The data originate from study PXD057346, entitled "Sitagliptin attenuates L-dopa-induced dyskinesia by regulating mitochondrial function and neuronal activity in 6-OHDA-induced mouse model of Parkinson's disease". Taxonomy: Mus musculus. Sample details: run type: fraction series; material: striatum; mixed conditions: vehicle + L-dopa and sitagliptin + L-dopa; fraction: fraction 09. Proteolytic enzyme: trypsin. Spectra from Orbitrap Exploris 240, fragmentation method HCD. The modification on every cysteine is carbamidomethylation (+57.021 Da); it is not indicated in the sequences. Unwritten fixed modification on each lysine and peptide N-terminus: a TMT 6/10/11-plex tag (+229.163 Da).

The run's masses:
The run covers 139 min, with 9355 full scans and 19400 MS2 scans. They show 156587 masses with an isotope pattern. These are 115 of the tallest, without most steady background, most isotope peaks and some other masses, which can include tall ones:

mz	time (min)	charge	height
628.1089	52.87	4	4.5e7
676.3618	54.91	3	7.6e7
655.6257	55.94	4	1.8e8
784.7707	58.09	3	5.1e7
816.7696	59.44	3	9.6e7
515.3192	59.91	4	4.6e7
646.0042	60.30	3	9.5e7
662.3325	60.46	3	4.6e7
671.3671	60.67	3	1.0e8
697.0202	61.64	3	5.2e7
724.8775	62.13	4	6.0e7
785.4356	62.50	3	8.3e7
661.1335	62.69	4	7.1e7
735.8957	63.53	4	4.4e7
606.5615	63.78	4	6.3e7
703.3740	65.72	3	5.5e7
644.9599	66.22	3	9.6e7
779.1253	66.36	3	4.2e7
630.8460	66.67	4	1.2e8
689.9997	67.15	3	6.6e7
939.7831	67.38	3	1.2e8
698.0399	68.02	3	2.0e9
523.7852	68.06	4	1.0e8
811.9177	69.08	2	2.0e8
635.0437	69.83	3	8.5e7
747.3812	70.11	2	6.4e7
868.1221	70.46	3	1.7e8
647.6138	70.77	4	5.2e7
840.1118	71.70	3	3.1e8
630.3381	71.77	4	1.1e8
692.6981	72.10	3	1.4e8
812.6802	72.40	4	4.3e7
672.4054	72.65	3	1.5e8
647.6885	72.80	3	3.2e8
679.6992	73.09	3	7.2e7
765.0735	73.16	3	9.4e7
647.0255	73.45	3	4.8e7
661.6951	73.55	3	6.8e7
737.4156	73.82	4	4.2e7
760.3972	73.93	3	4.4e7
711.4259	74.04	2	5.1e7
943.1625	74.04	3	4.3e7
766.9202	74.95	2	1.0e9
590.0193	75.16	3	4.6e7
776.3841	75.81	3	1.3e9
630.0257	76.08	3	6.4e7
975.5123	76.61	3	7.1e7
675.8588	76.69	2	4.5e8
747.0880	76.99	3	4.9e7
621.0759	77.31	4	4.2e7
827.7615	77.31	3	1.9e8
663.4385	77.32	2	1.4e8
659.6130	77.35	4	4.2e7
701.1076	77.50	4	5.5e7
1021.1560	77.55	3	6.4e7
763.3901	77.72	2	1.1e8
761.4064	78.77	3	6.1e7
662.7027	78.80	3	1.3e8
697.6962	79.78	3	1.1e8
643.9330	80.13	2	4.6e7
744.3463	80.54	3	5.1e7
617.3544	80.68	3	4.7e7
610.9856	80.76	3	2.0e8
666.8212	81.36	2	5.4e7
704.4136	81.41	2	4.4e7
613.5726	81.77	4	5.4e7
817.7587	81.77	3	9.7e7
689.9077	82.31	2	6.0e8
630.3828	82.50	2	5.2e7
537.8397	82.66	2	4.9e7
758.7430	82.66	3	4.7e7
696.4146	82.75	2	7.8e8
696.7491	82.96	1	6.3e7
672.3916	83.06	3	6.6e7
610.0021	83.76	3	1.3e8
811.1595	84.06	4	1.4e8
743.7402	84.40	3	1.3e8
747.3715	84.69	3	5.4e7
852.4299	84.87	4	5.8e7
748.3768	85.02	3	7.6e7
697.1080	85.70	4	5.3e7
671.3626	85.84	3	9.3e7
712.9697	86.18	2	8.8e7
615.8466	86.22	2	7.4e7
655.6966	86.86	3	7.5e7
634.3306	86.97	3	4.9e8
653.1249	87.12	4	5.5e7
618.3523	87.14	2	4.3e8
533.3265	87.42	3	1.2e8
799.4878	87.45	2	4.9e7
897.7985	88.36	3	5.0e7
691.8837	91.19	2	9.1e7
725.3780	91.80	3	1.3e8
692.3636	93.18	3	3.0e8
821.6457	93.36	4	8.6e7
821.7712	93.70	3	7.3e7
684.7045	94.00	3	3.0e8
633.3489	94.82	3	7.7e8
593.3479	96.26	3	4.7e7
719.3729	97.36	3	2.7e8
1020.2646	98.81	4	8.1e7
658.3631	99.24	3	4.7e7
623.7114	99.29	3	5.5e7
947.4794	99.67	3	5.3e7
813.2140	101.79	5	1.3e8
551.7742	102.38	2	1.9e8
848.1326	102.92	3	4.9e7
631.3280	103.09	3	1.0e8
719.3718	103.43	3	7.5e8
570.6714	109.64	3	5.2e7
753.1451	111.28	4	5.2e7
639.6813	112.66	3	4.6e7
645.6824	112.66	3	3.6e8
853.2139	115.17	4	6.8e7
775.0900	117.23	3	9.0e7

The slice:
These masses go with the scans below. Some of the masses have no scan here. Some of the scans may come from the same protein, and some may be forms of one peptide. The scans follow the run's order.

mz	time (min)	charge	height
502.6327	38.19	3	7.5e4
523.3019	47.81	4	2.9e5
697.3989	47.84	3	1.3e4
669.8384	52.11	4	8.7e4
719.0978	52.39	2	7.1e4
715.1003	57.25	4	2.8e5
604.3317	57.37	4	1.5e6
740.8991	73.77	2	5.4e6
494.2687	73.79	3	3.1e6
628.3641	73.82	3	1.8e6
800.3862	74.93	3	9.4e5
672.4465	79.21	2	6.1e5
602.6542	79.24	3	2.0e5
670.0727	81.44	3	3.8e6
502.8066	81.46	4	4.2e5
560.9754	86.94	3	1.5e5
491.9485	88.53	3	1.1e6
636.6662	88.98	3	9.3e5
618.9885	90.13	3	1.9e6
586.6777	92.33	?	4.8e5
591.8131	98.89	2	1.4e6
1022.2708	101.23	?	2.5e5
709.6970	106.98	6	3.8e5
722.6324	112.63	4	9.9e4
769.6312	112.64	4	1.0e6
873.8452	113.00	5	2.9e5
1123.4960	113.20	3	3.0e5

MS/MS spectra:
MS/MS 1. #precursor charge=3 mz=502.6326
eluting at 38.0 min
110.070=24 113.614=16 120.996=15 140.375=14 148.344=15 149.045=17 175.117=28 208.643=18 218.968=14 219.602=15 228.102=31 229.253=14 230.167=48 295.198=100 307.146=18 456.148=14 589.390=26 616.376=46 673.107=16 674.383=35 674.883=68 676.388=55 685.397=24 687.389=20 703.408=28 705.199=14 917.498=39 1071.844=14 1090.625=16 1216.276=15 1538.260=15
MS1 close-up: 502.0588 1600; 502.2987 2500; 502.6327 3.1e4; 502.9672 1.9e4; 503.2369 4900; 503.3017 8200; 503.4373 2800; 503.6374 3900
Putative peptide: SVSLSVDGKR (99%)
Source protein: GTP-binding protein Di-Ras1 (Diras1, Q91Z61)
Labelled peaks: y1 175.117, intact tag 230.167, y3++ 295.198, y3 589.390, b4 616.376, b5-H2O 685.397, y4-NH3 687.389, b5 703.408, b7 917.498, y8 1090.625

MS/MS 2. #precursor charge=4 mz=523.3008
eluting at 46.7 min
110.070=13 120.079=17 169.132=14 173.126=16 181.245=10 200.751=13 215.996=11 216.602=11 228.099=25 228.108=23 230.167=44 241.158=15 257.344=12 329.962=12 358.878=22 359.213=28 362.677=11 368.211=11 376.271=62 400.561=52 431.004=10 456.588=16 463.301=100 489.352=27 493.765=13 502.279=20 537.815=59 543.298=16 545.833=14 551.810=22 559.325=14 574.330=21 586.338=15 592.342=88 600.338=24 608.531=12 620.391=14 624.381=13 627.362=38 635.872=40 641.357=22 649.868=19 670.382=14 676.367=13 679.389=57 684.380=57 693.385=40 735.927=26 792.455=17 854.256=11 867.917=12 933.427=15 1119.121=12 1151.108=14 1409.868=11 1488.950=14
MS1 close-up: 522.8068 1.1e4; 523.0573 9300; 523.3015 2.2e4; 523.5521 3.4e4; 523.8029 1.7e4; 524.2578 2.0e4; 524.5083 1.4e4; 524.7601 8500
Putative peptide: RAERFNVPVSLESK (99%)
Source protein: SAP domain-containing ribonucleoprotein (Sarnp, Q9D1J3)
Labelled peaks: immonium F 120.079, intact tag 230.167, b7+++ 368.211, y1 376.271, b8+++ 400.561, y2 463.301, b6-NH3++ 493.765, b6++ 502.279, b12+++ 543.298, b7++ 551.810, y3-H2O 574.330, b3 586.338, y3 592.342, b8++ 600.338, b9-NH3++ 641.357, b9++ 649.868, b10-H2O++ 684.380, b10++ 693.385, y5 792.455

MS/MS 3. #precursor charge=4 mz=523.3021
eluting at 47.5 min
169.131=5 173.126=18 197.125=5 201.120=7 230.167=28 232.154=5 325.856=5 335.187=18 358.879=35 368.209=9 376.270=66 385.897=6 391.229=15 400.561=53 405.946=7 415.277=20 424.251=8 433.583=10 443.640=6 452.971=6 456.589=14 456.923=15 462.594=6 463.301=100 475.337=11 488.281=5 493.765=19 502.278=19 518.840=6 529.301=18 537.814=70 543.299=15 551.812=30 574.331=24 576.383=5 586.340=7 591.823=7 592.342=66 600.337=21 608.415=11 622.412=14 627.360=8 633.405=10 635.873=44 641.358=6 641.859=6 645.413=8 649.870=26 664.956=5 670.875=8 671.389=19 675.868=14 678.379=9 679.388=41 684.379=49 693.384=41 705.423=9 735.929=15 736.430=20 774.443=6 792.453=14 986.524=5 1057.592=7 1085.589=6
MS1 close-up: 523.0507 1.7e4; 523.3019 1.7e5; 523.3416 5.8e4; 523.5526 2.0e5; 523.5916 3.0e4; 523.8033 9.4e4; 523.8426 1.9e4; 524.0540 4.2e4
The same precursor as scan 2. Recurring here: that scan's b8+++, b9++, b10++, b12+++, y1, y2, y3 and y5.
Putative peptide: RAERFNVPVSLESK (99%)
Source protein: SAP domain-containing ribonucleoprotein (Sarnp, Q9D1J3)
Labelled peaks: internal VP-CO 169.131, internal SL-CO 173.126, internal VP 197.125, internal SL 201.120, intact tag 230.167, y2++ 232.154, b6+++ 335.187, b7+++ 368.209, y1 376.270, b8+++ 400.561, b9+++ 433.583, b10+++ 462.594, y2 463.301, b6-NH3++ 493.765, b6++ 502.278, b12+++ 543.299, b7++ 551.812, y3-H2O 574.331, b3 586.340, b8-NH3++ 591.823, y3 592.342, b8++ 600.337, b9-NH3++ 641.358, b9-NH3++ isotope 641.859, b9++ 649.870, b10-H2O++ 684.379, b10++ 693.384, y4 705.423, y5-H2O 774.443, y5 792.453, b6-NH3 986.524, b7-NH3 1085.589

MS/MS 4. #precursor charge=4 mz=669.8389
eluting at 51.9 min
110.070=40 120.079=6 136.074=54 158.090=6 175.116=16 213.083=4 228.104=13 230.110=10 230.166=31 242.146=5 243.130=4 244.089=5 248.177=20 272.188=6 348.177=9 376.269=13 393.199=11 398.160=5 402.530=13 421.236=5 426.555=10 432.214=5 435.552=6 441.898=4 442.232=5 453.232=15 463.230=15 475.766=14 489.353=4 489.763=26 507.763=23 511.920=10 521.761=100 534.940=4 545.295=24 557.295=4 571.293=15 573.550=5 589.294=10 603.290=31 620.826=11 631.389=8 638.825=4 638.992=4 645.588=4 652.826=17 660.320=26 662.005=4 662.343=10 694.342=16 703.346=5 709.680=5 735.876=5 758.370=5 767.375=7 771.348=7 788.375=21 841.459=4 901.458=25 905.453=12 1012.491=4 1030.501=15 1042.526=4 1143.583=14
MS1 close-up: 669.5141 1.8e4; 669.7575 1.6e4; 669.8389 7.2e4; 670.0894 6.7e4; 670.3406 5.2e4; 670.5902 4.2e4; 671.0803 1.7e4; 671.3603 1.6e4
Putative peptide: RAAM[+15.9949]TEHYVTQLELQDLQER (99%)
Source protein: Nesprin-1 (Syne1, Q6ZWR6)
Labelled peaks: immonium H 110.070, immonium Y 136.074, y1-NH3 158.090, y1 175.116, internal TQ 230.110, intact tag 230.166, internal QL 242.146, internal LE 243.130, internal QD 244.089, b7+++ 348.177, b8+++ 402.530, y3 432.214, b9+++ 435.552, y7-H2O++ 442.232, b6++ 453.232, b11+++ 511.920, b7++ 521.761, y4 545.295, b8++ 603.290, b9++ 652.826, y5 660.320, b10-H2O++ 694.342, b10++ 703.346, b11-H2O++ 758.370, b11++ 767.375, y6-NH3 771.348, y6 788.375, b6-CH4SO 841.459, y7 901.458, b6 905.453, y8-H2O 1012.491, y8 1030.501, y9 1143.583

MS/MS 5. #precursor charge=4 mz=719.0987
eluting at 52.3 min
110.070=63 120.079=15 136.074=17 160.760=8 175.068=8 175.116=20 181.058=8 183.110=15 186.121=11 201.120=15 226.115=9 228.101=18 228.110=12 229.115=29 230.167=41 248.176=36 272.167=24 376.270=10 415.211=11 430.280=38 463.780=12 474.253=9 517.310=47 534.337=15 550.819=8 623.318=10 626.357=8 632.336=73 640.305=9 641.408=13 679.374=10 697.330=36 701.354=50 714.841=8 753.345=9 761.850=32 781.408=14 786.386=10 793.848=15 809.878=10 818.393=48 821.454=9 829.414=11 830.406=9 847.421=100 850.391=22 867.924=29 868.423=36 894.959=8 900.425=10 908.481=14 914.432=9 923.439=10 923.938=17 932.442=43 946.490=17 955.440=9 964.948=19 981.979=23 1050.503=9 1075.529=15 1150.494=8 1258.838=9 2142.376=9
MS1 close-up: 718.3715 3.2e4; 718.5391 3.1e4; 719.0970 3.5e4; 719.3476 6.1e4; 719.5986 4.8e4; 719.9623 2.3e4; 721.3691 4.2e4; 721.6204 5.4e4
Putative peptide: SISN[+0.9840]SQVEVLENCGHSVVM[+15.9949]ERPR (90%)
Source protein: Monoacylglycerol lipase ABHD6 (Abhd6, Q8R2Y0)
Labelled peaks: immonium H 110.070, y1 175.116, internal IS-H2O 183.110, internal IS 201.120, internal VE 229.115, intact tag 230.167, y2 272.167, b2 430.280, b3 517.310, b4 632.336, b5-H2O 701.354, parent-NH3++++ 714.841, y13-CH4SO++ 761.850, y6-NH3 786.386, y13++ 793.848, y14-CH4SO++ 818.393, b6-H2O 829.414, b6 847.421, y14++ 850.391, b22+++ 900.425, b7 946.490, y16-H2O++ 955.440, b8 1075.529

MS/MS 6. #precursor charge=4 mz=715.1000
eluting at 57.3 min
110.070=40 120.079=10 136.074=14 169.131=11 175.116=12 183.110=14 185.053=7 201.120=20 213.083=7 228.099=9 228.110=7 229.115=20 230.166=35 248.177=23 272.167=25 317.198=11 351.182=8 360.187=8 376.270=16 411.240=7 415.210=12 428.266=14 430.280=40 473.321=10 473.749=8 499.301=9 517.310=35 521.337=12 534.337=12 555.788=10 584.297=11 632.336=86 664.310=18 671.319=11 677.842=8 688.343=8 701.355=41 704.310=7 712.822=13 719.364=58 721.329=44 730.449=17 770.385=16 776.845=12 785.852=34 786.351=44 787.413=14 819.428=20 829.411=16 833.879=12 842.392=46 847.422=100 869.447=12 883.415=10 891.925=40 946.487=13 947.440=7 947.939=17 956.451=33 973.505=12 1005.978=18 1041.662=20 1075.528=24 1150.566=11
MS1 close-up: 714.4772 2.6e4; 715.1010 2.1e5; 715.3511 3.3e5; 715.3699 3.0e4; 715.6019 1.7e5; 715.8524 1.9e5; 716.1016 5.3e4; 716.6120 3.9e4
Relative to scan 5, this peptide measures about 15.99 Da lighter. The peaks in common include scan 5's b2, b3, b4, b6, b7, b8, y1 and y2. Shifted by that mass, divided by the ion's charge: that scan's y13++ to 785.852, y14++ to 842.392.
Putative peptide: SISN[+0.9840]SQVEVLENCGHSVVMERPR (99%)
Source protein: Monoacylglycerol lipase ABHD6 (Abhd6, Q8R2Y0)
Labelled peaks: immonium H 110.070, y1 175.116, internal IS-H2O 183.110, internal IS 201.120, internal VE 229.115, intact tag 230.166, y2 272.167, b1 317.198, y3-NH3 411.240, y3 428.266, b2 430.280, b3-H2O 499.301, b3 517.310, y9++ 555.788, y10++ 584.297, b4 632.336, y11++ 664.310, y5-NH3 671.319, y5 688.343, b5-H2O 701.355, y12-NH3++ 712.822, b5 719.364, y12++ 721.329, y6-NH3 770.385, y13-H2O++ 776.845, y13++ 785.852, y13++ isotope 786.351, y6 787.413, a6 819.428, b6-H2O 829.411, y14-NH3++ 833.879, y14++ 842.392, b6 847.422, y7-NH3 869.447, y15-NH3++ 883.415, y15++ 891.925, b7 946.487, y16-H2O++ 947.440, y16-NH3++ 947.939, y16++ 956.451, y8 973.505, y17++ 1005.978, b8 1075.528, y10-NH3 1150.566

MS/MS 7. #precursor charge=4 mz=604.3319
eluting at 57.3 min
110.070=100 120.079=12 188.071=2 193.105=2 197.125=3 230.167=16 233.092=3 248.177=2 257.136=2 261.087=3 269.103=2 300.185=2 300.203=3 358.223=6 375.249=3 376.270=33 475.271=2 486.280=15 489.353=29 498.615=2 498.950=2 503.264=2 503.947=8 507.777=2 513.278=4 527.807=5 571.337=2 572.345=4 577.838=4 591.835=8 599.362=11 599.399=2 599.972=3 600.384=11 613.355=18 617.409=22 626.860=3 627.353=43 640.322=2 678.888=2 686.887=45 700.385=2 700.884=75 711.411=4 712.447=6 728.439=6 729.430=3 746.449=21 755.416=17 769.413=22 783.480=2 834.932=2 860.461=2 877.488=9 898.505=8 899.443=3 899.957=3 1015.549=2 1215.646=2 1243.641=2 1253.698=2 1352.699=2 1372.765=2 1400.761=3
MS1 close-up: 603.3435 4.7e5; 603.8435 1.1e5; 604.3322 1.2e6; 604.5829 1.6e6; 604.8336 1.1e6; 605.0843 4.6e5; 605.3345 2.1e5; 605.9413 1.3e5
Putative peptide: QQLLADRQAFHMEQLK (99%)
Source protein: SWI/SNF complex subunit SMARCC2 (Smarcc2, Q6PDG5)
Labelled peaks: immonium H 110.070, immonium F 120.079, intact tag 230.167, internal ME-CO 233.092, internal ME 261.087, internal HM 269.103, b1 358.223, y1 376.270, b2 486.280, y2 489.353, internal RQAF 503.264, y6++ 507.777, b11+++ 513.278, b7++ 527.807, b8++ 591.835, b3 599.362, y3-H2O 599.399, b13+++ 599.972, y3-NH3 600.384, y3 617.409, b9++ 627.353, b10++ 700.884, b4 712.447, y4-H2O 728.439, y4-NH3 729.430, y4 746.449, b11++ 769.413, b5 783.480, b12++ 834.932, y5-NH3 860.461, y5 877.488, b6 898.505, y13-NH3++ 899.957, b9 1253.698, a10 1372.765, b10 1400.761

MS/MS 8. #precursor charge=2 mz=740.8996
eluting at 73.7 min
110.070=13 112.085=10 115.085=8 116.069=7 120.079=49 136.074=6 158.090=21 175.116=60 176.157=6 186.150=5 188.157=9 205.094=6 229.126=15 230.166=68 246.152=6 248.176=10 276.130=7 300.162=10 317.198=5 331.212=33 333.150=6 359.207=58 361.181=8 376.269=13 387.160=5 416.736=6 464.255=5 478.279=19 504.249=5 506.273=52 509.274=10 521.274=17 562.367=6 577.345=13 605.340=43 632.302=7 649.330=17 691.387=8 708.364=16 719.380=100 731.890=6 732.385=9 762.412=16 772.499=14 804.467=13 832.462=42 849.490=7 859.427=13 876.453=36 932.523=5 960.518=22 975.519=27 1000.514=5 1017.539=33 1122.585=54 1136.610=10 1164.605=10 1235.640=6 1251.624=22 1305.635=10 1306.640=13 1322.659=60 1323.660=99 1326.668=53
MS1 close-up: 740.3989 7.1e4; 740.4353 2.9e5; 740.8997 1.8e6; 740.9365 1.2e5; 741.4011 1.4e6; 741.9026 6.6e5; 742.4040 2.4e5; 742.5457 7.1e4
Putative peptide: EFVNLQGFAAR (99%)
Source protein: F-box/LRR-repeat protein 16 (Fbxl16, A2RT62)
Labelled peaks: immonium R-NH3 112.085, immonium F 120.079, y1-NH3 158.090, y1 175.116, internal GF 205.094, y2-NH3 229.126, intact tag 230.166, y2 246.152, internal GFA 276.130, y3-NH3 300.162, a1 331.212, internal QGF 333.150, b1 359.207, internal FVN 361.181, y4 464.255, a2 478.279, y5-NH3 504.249, b2 506.273, y5 521.274, a3 577.345, b3 605.340, y6-NH3 632.302, y6 649.330, a4 691.387, b4 719.380, parent-H2O++ 731.890, parent-NH3++ 732.385, y7 762.412, a5 804.467, b5 832.462, y8-NH3 859.427, y8 876.453, a6 932.523, b6 960.518, y9 975.519, b7-NH3 1000.514, b7 1017.539, y10 1122.585, a8 1136.610, b8 1164.605, b9 1235.640

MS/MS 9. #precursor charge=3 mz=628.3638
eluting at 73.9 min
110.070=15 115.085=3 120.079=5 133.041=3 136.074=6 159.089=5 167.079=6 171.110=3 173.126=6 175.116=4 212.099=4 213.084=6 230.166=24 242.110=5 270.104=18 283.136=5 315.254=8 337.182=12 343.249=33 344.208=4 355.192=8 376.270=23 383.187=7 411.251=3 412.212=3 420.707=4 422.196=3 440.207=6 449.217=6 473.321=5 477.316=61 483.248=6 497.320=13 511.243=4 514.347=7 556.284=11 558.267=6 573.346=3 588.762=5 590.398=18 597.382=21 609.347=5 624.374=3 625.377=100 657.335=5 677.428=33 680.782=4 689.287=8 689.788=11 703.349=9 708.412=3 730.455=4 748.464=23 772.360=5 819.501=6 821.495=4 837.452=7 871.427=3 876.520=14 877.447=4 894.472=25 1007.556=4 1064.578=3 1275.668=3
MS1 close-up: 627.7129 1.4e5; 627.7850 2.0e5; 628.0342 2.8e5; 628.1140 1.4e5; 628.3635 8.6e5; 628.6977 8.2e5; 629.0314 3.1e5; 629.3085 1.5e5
Putative peptide: LPGQPN[+0.9840]GLGAASITK (95%)
Source protein: F-box/LRR-repeat protein 16 (Fbxl16, A2RT62)
Labelled peaks: internal GL 171.110, internal PN[+0.9840] 213.084, intact tag 230.166, internal PN[+0.9840]G 270.104, internal PGQ 283.136, a1 315.254, b1 343.249, y1 376.270, internal PN[+0.9840]GL 383.187, internal PN[+0.9840]GLG 440.207, y2 477.316, b3 497.320, internal PN[+0.9840]GLGA 511.243, y3 590.398, a4 597.382, b4 625.377, y4 677.428, y5-H2O 730.455, y5 748.464, y6 819.501, b6 837.452, y7 876.520, b7-NH3 877.447, b7 894.472, b8 1007.556, b9 1064.578, b12-H2O 1275.668

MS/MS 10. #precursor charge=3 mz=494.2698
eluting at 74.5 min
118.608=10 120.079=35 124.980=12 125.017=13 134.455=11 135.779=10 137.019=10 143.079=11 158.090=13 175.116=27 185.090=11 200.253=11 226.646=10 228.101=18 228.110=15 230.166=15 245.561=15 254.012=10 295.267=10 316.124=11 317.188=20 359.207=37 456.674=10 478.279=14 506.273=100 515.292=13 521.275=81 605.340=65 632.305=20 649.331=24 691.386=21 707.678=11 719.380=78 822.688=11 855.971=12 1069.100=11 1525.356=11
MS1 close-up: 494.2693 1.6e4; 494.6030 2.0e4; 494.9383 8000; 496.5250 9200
Same neutral mass as scan 8, in a different charge state. Shared peaks include scan 8's b1, b2, b3, b4, y1, y5 and y6.
Putative peptide: EFVNLQGFAAR (99%)
Source protein: F-box/LRR-repeat protein 16 (Fbxl16, A2RT62)
Labelled peaks: immonium F 120.079, internal AA 143.079, y1-NH3 158.090, y1 175.116, intact tag 230.166, y3 317.188, b1 359.207, a2 478.279, b2 506.273, y5 521.275, b3 605.340, y6-NH3 632.305, y6 649.331, a4 691.386, b4 719.380

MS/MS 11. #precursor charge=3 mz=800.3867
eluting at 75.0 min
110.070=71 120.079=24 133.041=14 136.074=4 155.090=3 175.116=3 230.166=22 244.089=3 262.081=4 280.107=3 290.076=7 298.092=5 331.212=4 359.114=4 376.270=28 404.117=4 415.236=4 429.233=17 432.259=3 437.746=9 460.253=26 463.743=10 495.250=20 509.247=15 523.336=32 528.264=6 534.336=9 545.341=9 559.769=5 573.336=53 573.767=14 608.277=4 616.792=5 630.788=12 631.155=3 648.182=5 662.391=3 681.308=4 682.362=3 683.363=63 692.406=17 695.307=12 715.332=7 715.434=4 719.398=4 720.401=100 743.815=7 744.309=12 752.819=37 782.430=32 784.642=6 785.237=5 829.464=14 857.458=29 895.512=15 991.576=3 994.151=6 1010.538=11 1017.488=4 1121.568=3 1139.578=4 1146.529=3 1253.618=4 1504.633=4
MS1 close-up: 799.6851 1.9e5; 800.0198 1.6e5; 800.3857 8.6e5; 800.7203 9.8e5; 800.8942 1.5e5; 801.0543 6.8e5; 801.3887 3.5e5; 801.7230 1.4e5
Putative peptide: TELFHCENEDLVCFK (99%)
Source protein: Adenosine 5'-monophosphoramidase HINT3 (Hint3, Q9CPS6)
Labelled peaks: immonium H 110.070, immonium F 120.079, immonium C(cam) 133.041, intact tag 230.166, internal EN 244.089, internal CE-CO 262.081, internal CE 290.076, internal HC 298.092, b1 331.212, internal NED 359.114, y1 376.270, internal CEN 404.117, b5++ 429.233, a2 432.259, b2 460.253, b6++ 509.247, y2 523.336, a3 545.341, b3 573.336, b7++ 573.767, b8++ 630.788, y3 683.363, a4 692.406, b9++ 695.307, b4 720.401, b10-H2O++ 743.815, b10-NH3++ 744.309, b10++ 752.819, y4 782.430, a5 829.464, b5 857.458, y5 895.512, y6 1010.538, b6 1017.488, y7-H2O 1121.568, y7 1139.578, b7 1146.529, y8 1253.618, b10 1504.633

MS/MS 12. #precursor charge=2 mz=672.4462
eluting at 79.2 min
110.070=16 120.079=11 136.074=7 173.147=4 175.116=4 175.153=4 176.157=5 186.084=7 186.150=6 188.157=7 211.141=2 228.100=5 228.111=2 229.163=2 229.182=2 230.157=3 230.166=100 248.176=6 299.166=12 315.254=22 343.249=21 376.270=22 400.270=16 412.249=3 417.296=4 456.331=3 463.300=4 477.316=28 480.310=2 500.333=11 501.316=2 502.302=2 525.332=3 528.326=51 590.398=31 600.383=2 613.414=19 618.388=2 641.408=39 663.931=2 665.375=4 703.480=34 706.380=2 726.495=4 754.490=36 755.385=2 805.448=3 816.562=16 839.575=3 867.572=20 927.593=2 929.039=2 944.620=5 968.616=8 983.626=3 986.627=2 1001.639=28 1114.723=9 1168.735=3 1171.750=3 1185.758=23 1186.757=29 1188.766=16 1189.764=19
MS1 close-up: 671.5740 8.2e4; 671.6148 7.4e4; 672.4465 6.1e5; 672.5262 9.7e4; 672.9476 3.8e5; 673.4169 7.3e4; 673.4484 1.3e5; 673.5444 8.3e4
Putative peptide: IGQILLTK (99%)
Source protein: Nuclear receptor coactivator 6 (Ncoa6, Q9JL19)
Labelled peaks: internal GQ 186.084, intact tag 230.166, internal GQI 299.166, a1 315.254, b1 343.249, y1 376.270, b2 400.270, internal GQIL 412.249, y2 477.316, a3 500.333, b3 528.326, y3 590.398, a4 613.414, b4 641.408, parent-NH3++ 663.931, y4 703.480, a5 726.495, b5 754.490, y5 816.562, a6 839.575, b6 867.572, y6-NH3 927.593, y6 944.620, b7 968.616, y7-H2O 983.626, y7 1001.639

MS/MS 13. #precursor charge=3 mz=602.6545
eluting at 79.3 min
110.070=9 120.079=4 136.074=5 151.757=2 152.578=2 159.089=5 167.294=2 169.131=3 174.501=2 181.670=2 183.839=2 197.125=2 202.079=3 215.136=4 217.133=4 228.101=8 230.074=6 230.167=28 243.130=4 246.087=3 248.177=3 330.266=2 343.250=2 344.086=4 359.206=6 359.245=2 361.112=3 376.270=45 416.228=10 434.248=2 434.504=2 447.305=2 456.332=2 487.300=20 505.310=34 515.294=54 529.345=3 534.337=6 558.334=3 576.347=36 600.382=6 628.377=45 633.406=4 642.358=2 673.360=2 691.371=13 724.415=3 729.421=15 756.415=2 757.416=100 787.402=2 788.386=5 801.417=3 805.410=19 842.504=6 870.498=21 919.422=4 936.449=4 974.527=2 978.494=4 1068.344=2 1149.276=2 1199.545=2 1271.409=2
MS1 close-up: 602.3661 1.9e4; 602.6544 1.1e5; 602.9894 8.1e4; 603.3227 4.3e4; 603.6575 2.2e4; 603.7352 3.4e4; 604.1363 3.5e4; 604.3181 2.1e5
Putative peptide: EGVIELMNDAEK (99%)
Source protein: Nesprin-1 (Syne1, Q6ZWR6)
Labelled peaks: internal ND-CO 202.079, internal IE-CO 215.136, internal ND 230.074, intact tag 230.167, internal IE 243.130, internal MN 246.087, b1 359.206, y1-NH3 359.245, internal MND 361.112, y1 376.270, b2 416.228, a3 487.300, y2 505.310, b3 515.294, y3-H2O 558.334, y3 576.347, a4 600.382, b4 628.377, y4-H2O 673.360, y4 691.371, a5 729.421, b5 757.416, y5-H2O 787.402, y5-NH3 788.386, y5 805.410, a6 842.504, b6 870.498, y6-NH3 919.422, y6 936.449

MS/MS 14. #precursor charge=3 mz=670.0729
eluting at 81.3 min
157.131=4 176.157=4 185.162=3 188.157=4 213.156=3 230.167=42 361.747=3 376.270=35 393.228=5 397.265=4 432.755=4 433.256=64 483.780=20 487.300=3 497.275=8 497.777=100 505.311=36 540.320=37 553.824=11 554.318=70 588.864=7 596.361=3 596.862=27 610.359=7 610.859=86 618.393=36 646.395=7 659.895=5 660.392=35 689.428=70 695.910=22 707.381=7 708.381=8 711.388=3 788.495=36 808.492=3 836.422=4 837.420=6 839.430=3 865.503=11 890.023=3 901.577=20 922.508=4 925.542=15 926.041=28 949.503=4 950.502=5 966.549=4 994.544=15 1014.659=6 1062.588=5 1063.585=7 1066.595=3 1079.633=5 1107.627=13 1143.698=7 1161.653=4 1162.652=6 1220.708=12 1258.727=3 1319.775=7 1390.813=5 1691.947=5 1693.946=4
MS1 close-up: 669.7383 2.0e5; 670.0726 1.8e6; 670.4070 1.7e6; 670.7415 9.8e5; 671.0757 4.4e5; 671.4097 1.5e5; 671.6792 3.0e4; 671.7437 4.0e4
Putative peptide: YKDEILVALEK (99%)
Source protein: Plexin-A1 (Plxna1, P70206)
Labelled peaks: internal LV-CO 185.162, internal LV 213.156, intact tag 230.167, y1 376.270, b1 393.228, b3++ 433.256, y2-H2O 487.300, b4++ 497.777, y2 505.311, b5++ 554.318, b6++ 610.859, y3 618.393, b7++ 660.392, y4 689.428, b8++ 695.910, y5 788.495, y10++ 808.492, b3 865.503, y6 901.577, a4 966.549, b4 994.544, y7 1014.659, a5 1079.633, b5 1107.627, y8 1143.698, b6 1220.708, y9 1258.727, b7 1319.775, b8 1390.813

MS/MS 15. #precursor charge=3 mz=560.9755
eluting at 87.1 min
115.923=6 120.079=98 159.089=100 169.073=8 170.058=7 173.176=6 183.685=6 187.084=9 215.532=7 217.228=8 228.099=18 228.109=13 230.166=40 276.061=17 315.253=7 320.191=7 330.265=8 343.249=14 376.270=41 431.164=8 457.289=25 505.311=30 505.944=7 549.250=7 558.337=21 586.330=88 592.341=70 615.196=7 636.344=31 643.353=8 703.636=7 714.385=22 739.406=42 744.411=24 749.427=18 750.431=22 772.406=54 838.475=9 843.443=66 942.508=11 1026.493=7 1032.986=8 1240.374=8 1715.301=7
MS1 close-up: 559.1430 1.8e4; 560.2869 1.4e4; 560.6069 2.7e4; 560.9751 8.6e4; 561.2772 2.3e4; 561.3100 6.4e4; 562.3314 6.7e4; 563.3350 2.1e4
Putative peptide: LNEWAVFSEK (99%)
Source protein: Nesprin-1 (Syne1, Q6ZWR6)
Labelled peaks: immonium F 120.079, immonium W 159.089, intact tag 230.166, a1 315.253, b1 343.249, y1 376.270, b2 457.289, y2 505.311, a3 558.337, b3 586.330, y3 592.341, y4 739.406, a4 744.411, b4 772.406, y5 838.475, b5 843.443, b6 942.508

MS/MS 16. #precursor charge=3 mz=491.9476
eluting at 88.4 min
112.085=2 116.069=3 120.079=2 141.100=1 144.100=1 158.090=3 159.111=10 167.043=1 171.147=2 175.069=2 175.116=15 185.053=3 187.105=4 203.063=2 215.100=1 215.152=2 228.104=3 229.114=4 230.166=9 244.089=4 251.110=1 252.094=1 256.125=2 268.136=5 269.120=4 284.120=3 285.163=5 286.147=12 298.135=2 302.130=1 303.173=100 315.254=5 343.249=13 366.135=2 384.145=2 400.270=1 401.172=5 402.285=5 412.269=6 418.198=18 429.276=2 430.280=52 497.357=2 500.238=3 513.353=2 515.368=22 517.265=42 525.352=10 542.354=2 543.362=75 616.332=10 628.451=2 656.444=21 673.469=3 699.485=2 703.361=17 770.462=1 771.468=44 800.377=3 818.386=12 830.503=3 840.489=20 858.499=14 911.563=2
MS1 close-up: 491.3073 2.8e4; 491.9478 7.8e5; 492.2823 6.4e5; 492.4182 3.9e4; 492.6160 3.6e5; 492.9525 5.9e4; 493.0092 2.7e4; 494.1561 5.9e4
Putative peptide: LSLLDSVVDQR (99%)
Source protein: Nesprin-1 (Syne1, Q6ZWR6)
Labelled peaks: immonium R-NH3 112.085, y1-NH3 158.090, internal SV-CO 159.111, internal DS-CO 175.069, y1 175.116, internal DS-H2O 185.053, internal SV 187.105, internal DS 203.063, internal VD 215.100, internal LD 229.114, intact tag 230.166, internal DQ 244.089, internal DSV-H2O 284.120, y2-H2O 285.163, y2-NH3 286.147, internal DSV 302.130, y2 303.173, a1 315.254, b1 343.249, y3-NH3 401.172, a2 402.285, b2-H2O 412.269, y3 418.198, b2 430.280, y4-NH3 500.238, a3 515.368, y4 517.265, b3-H2O 525.352, b3 543.362, y5 616.332, a4 628.451, b4 656.444, y6 703.361, b5 771.468, y7-H2O 800.377, y7 818.386, a6 830.503, b6-H2O 840.489, b6 858.499

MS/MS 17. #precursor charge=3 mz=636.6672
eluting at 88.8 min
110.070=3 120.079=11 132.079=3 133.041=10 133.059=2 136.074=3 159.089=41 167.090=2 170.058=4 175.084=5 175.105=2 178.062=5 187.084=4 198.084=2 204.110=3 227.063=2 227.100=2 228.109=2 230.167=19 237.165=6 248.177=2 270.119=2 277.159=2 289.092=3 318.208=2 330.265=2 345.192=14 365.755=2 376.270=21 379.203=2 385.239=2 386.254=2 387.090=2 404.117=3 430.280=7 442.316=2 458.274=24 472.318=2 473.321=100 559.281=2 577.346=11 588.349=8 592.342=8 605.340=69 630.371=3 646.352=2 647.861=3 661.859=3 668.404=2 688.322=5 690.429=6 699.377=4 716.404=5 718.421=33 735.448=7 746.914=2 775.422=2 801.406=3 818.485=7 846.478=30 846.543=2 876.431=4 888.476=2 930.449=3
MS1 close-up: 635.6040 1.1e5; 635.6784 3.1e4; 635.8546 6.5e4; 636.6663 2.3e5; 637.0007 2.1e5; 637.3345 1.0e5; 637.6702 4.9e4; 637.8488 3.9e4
Putative peptide: DLFIQWCQDPK (99%)
Source protein: Cleavage and polyadenylation specificity factor subunit 2 (Cpsf2, O35218)
Labelled peaks: immonium F 120.079, immonium C(cam) 133.041, immonium W 159.089, intact tag 230.167, y2++ 237.165, internal CQ 289.092, b1 345.192, y1 376.270, internal CQD 404.117, a2 430.280, b2 458.274, y2 473.321, a3 577.346, y3 588.349, b3 605.340, a4 690.429, y4-NH3 699.377, y4 716.404, b4 718.421, a5 818.485, b5 846.478, y5 876.431

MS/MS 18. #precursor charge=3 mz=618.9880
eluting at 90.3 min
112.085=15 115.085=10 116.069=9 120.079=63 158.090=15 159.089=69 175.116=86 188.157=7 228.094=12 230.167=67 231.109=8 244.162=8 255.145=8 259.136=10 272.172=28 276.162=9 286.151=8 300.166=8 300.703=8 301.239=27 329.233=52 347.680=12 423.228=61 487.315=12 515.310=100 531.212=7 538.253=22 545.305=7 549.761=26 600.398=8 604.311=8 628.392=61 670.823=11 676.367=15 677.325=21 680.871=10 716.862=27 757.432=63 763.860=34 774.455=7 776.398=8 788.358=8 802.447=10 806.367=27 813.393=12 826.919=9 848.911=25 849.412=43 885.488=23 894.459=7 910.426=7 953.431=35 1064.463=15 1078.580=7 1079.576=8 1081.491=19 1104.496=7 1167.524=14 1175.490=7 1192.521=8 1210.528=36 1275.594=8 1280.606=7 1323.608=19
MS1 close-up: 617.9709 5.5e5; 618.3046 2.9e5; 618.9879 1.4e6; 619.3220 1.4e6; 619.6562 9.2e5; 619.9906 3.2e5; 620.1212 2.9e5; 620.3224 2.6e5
Putative peptide: VWIEQFERDFTR (99%)
Source protein: Nesprin-1 (Syne1, Q6ZWR6)
Labelled peaks: immonium R-NH3 112.085, immonium F 120.079, y1-NH3 158.090, immonium W 159.089, y1 175.116, intact tag 230.167, y2-NH3 259.136, internal WI-CO 272.172, y2 276.162, internal WI 300.166, a1 301.239, b1 329.233, y5++ 347.680, y3 423.228, a2 487.315, b2 515.310, y4 538.253, y8++ 549.761, a3 600.398, b3 628.392, y10++ 670.823, y5-NH3 677.325, b9++ 716.862, b4 757.432, y11++ 763.860, y6-NH3 806.367, b5 885.488, y7-NH3 953.431, y8-NH3 1081.491, y9-NH3 1210.528, y10-NH3 1323.608

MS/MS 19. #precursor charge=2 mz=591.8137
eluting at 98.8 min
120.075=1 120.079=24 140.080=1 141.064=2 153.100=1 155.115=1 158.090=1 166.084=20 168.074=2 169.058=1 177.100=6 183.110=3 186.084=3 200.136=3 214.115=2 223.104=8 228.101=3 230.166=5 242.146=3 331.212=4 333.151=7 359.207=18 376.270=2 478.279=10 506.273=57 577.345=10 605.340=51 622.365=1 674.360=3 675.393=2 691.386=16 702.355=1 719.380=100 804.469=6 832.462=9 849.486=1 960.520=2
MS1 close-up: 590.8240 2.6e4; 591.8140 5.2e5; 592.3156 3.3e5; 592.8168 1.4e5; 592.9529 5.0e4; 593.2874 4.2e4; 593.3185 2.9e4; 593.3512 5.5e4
Relative to scan 8, the neutral mass is about 298.17 Da lighter. Recurring here: scan 8's b1, b2, b3, b4, b5 and b6. Shifted by that mass: scan 8's y4 to 166.084 (y1 here), y5 to 223.104 (y2 here).
Putative peptide: EFVNLQGF (99%)
Source protein: F-box/LRR-repeat protein 16 (Fbxl16, A2RT62)
Labelled peaks: immonium F 120.079, internal QG-CO 158.090, y1 166.084, internal QG 186.084, internal VN 214.115, y2 223.104, intact tag 230.166, internal LQ 242.146, a1 331.212, y3-H2O 333.151, b1 359.207, a2 478.279, b2 506.273, a3 577.345, b3 605.340, a4 691.386, b4-NH3 702.355, b4 719.380, a5 804.469, b5 832.462, b6 960.520

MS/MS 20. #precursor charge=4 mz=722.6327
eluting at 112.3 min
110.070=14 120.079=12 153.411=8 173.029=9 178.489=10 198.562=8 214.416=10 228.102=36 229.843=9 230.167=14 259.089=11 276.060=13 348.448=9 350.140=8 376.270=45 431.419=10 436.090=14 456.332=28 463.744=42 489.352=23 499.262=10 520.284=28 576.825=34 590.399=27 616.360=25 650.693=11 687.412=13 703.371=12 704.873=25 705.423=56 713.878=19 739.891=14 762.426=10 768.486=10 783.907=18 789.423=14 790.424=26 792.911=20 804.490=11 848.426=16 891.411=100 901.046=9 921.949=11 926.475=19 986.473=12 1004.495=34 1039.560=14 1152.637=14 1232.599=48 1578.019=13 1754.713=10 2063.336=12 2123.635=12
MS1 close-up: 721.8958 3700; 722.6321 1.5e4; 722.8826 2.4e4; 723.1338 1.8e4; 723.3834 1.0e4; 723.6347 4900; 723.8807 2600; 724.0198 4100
Putative peptide: EYGPIHILWSASEEELVDTLK (90%)
Source protein: Sorting nexin-7 (Snx7, Q9CY18)
Labelled peaks: immonium H 110.070, intact tag 230.167, y1 376.270, b6++ 463.744, y2 489.352, b7++ 520.284, b8++ 576.825, y3 590.399, y4-H2O 687.412, y4 705.423, b11-H2O++ 739.891, b5 789.423, y5 804.490, b6 926.475, b7 1039.560, b8 1152.637

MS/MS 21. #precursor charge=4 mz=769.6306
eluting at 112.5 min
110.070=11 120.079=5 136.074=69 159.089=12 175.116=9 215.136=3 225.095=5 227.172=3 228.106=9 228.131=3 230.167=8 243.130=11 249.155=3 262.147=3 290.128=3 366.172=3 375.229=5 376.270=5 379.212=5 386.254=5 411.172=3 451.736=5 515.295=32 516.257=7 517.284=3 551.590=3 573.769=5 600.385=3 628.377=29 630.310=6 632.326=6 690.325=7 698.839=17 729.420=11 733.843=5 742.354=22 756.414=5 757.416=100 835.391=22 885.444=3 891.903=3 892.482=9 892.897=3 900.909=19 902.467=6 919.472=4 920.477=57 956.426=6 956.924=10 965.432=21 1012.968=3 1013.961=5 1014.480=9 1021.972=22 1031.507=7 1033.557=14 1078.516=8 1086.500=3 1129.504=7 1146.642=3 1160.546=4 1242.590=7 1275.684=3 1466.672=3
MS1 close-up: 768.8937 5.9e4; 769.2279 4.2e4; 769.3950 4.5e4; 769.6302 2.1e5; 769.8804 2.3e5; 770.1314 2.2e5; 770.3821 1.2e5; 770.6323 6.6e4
Putative peptide: GVELEYILEMWSHLDENRQELSR (99%)
Source protein: Nesprin-1 (Syne1, Q6ZWR6)
Labelled peaks: immonium H 110.070, immonium Y 136.074, immonium W 159.089, y1 175.116, internal EL-CO 215.136, internal SH 225.095, internal IL 227.172, intact tag 230.167, internal EL 243.130, y2 262.147, internal HLD 366.172, y3 375.229, b2 386.254, internal WSH 411.172, y7++ 451.736, b3 515.295, y8++ 516.257, y9++ 573.769, a4 600.385, b4 628.377, y10++ 630.310, y5 632.326, y11-NH3++ 690.325, y11++ 698.839, a5 729.420, y12-NH3++ 733.843, y12++ 742.354, b5 757.416, y13++ 835.391, y7-NH3 885.444, y14-H2O++ 891.903, a6 892.482, y14++ 900.909, y7 902.467, b6 920.477, y15-H2O++ 956.426, y15-NH3++ 956.924, y15++ 965.432, y16-H2O++ 1012.968, y8-NH3 1014.480, y16++ 1021.972, y8 1031.507, b7 1033.557, y17++ 1078.516, y9-NH3 1129.504, b8 1146.642, y10-NH3 1242.590, b9 1275.684, y12-NH3 1466.672

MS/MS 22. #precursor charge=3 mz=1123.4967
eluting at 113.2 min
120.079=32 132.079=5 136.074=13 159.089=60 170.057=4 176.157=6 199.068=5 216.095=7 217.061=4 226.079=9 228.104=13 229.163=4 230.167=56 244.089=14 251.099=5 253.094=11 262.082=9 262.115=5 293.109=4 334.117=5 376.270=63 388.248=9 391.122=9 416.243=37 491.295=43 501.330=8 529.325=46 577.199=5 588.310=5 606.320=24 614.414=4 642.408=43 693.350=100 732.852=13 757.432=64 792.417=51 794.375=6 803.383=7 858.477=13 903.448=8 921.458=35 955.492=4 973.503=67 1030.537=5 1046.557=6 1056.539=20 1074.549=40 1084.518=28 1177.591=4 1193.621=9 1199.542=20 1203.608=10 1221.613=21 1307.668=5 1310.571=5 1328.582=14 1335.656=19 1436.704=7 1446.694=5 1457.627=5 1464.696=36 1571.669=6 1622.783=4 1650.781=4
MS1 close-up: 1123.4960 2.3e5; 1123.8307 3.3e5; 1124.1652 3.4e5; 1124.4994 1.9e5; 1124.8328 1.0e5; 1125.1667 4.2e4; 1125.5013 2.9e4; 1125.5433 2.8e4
Putative peptide: WILDTDTFNEWM[+15.9949]NEEDYEVSDDK (99%)
Source protein: SWI/SNF complex subunit SMARCC2 (Smarcc2, Q6PDG5)
Labelled peaks: immonium F 120.079, immonium Y 136.074, immonium W 159.089, internal NE-CO 216.095, internal NE-H2O 226.079, intact tag 230.167, internal NE 244.089, internal M[+15.9949]N 262.082, internal FN 262.115, internal YE 293.109, internal WM[+15.9949] 334.117, y1 376.270, a1 388.248, internal M[+15.9949]NE 391.122, b1 416.243, y2 491.295, a2 501.330, b2 529.325, internal NEWM[+15.9949] 577.199, y3-H2O 588.310, y3 606.320, a3 614.414, b3 642.408, y4 693.350, b4 757.432, y5 792.417, b5 858.477, y6-H2O 903.448, y6 921.458, b6-H2O 955.492, b6 973.503, a7 1046.557, b7-H2O 1056.539, b7 1074.549, y7 1084.518, a8 1193.621, y8 1199.542, b8-H2O 1203.608, b8 1221.613, a9 1307.668, y9-H2O 1310.571, y9 1328.582, b9 1335.656, a10 1436.704, b10-H2O 1446.694, y10 1457.627, b10 1464.696, y11 1571.669, a11 1622.783, b11 1650.781

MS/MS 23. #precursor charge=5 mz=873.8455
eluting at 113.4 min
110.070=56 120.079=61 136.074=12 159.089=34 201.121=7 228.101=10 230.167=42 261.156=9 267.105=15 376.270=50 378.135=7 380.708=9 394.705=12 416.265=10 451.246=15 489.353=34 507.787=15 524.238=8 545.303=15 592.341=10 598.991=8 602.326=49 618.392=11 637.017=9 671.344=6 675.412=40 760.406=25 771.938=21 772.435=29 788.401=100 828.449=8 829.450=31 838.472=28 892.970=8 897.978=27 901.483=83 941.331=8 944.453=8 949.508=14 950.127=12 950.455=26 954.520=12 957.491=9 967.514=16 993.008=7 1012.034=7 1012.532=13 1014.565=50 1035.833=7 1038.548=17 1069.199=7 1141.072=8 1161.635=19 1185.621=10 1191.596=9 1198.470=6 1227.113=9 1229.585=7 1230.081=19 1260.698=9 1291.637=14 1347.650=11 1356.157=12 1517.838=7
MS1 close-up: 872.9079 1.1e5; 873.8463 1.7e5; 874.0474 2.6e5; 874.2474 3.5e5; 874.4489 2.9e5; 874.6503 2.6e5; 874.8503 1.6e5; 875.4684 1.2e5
Putative peptide: SVEGWILFVTGVHEEATEEDIHDKFAEYGEIK (99%)
Source protein: RNA-binding protein 8A (Rbm8a, Q9CWZ3)
Labelled peaks: immonium H 110.070, immonium F 120.079, immonium Y 136.074, immonium W 159.089, internal VT 201.121, intact tag 230.167, internal LF 261.156, internal HE 267.105, y1 376.270, b2 416.265, y2 489.353, b3 545.303, y11+++ 598.991, b4 602.326, y3 618.392, y4 675.412, a5 760.406, y9++ 771.938, y9++ isotope 772.435, b5 788.401, y10++ 829.450, y5 838.472, y11++ 897.978, b6 901.483, y6-H2O 949.508, y20+++ 950.127, y20+++ isotope 950.455, y12++ 954.520, y6 967.514, y13++ 1012.034, y13++ isotope 1012.532, b7 1014.565, y23+++ 1035.833, y7 1038.548, y15++ 1141.072, b8 1161.635, y8 1185.621, y16++ 1191.596, y17++ 1227.113, b20++ 1229.585, b20++ isotope 1230.081, b9 1260.698, y18++ 1291.637, y19-NH3++ 1347.650, y19++ 1356.157, b12 1517.838

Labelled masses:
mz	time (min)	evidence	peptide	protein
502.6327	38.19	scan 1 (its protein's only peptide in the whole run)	SVSLSVDGKR	Diras1 (rests on one peptide)
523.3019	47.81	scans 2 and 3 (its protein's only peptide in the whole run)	RAERFNVPVSLESK	Sarnp (rests on one peptide)
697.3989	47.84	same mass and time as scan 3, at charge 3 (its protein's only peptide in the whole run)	RAERFNVPVSLESK	Sarnp (rests on one peptide)
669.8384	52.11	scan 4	RAAM[+15.9949]TEHYVTQLELQDLQER	Syne1
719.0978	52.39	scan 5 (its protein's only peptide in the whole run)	SISN[+0.9840]SQVEVLENCGHSVVM[+15.9949]ERPR	Abhd6 (rests on one peptide)
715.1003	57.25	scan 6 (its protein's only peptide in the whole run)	SISN[+0.9840]SQVEVLENCGHSVVMERPR	Abhd6 (rests on one peptide)
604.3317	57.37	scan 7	QQLLADRQAFHMEQLK	Smarcc2
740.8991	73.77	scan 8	EFVNLQGFAAR	Fbxl16
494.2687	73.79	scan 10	EFVNLQGFAAR	Fbxl16
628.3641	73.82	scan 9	LPGQPN[+0.9840]GLGAASITK	Fbxl16
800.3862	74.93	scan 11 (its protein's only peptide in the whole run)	TELFHCENEDLVCFK	Hint3 (rests on one peptide)
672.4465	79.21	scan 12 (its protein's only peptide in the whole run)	IGQILLTK	Ncoa6 (rests on one peptide)
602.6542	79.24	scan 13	EGVIELMNDAEK	Syne1
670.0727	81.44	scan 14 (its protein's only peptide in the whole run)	YKDEILVALEK	Plxna1 (rests on one peptide)
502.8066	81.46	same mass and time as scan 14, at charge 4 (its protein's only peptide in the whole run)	YKDEILVALEK	Plxna1 (rests on one peptide)
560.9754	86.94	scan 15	LNEWAVFSEK	Syne1
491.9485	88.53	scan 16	LSLLDSVVDQR	Syne1
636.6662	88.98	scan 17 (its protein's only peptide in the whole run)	DLFIQWCQDPK	Cpsf2 (rests on one peptide)
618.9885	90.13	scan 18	VWIEQFERDFTR	Syne1
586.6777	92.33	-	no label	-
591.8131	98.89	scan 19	EFVNLQGF	Fbxl16
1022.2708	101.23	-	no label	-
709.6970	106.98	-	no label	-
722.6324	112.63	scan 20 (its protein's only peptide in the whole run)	EYGPIHILWSASEEELVDTLK	Snx7 (rests on one peptide)
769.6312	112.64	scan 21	GVELEYILEMWSHLDENRQELSR	Syne1
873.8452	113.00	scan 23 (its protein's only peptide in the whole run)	SVEGWILFVTGVHEEATEEDIHDKFAEYGEIK	Rbm8a (rests on one peptide)
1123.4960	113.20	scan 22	WILDTDTFNEWM[+15.9949]NEEDYEVSDDK	Smarcc2

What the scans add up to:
- Scans 4, 13, 15, 16, 18 and 21: 6 peptides of Nesprin-1 (Syne1, Q6ZWR6). These scans cover residues 325-336, 3451-3470, 5109-5120, 6468-6478, 6684-6706 and 7782-7791 of its 8799 residues.
- Scans 7 and 22: 2 peptides of SWI/SNF complex subunit SMARCC2 (Smarcc2, Q6PDG5). These scans cover residues 241-263 and 925-940 of its 1213 residues.
- Scans 8, 9, 10 and 19: 3 peptides of F-box/LRR-repeat protein 16 (Fbxl16, A2RT62). These scans cover residues 23-37 and 156-166 of its 479 residues.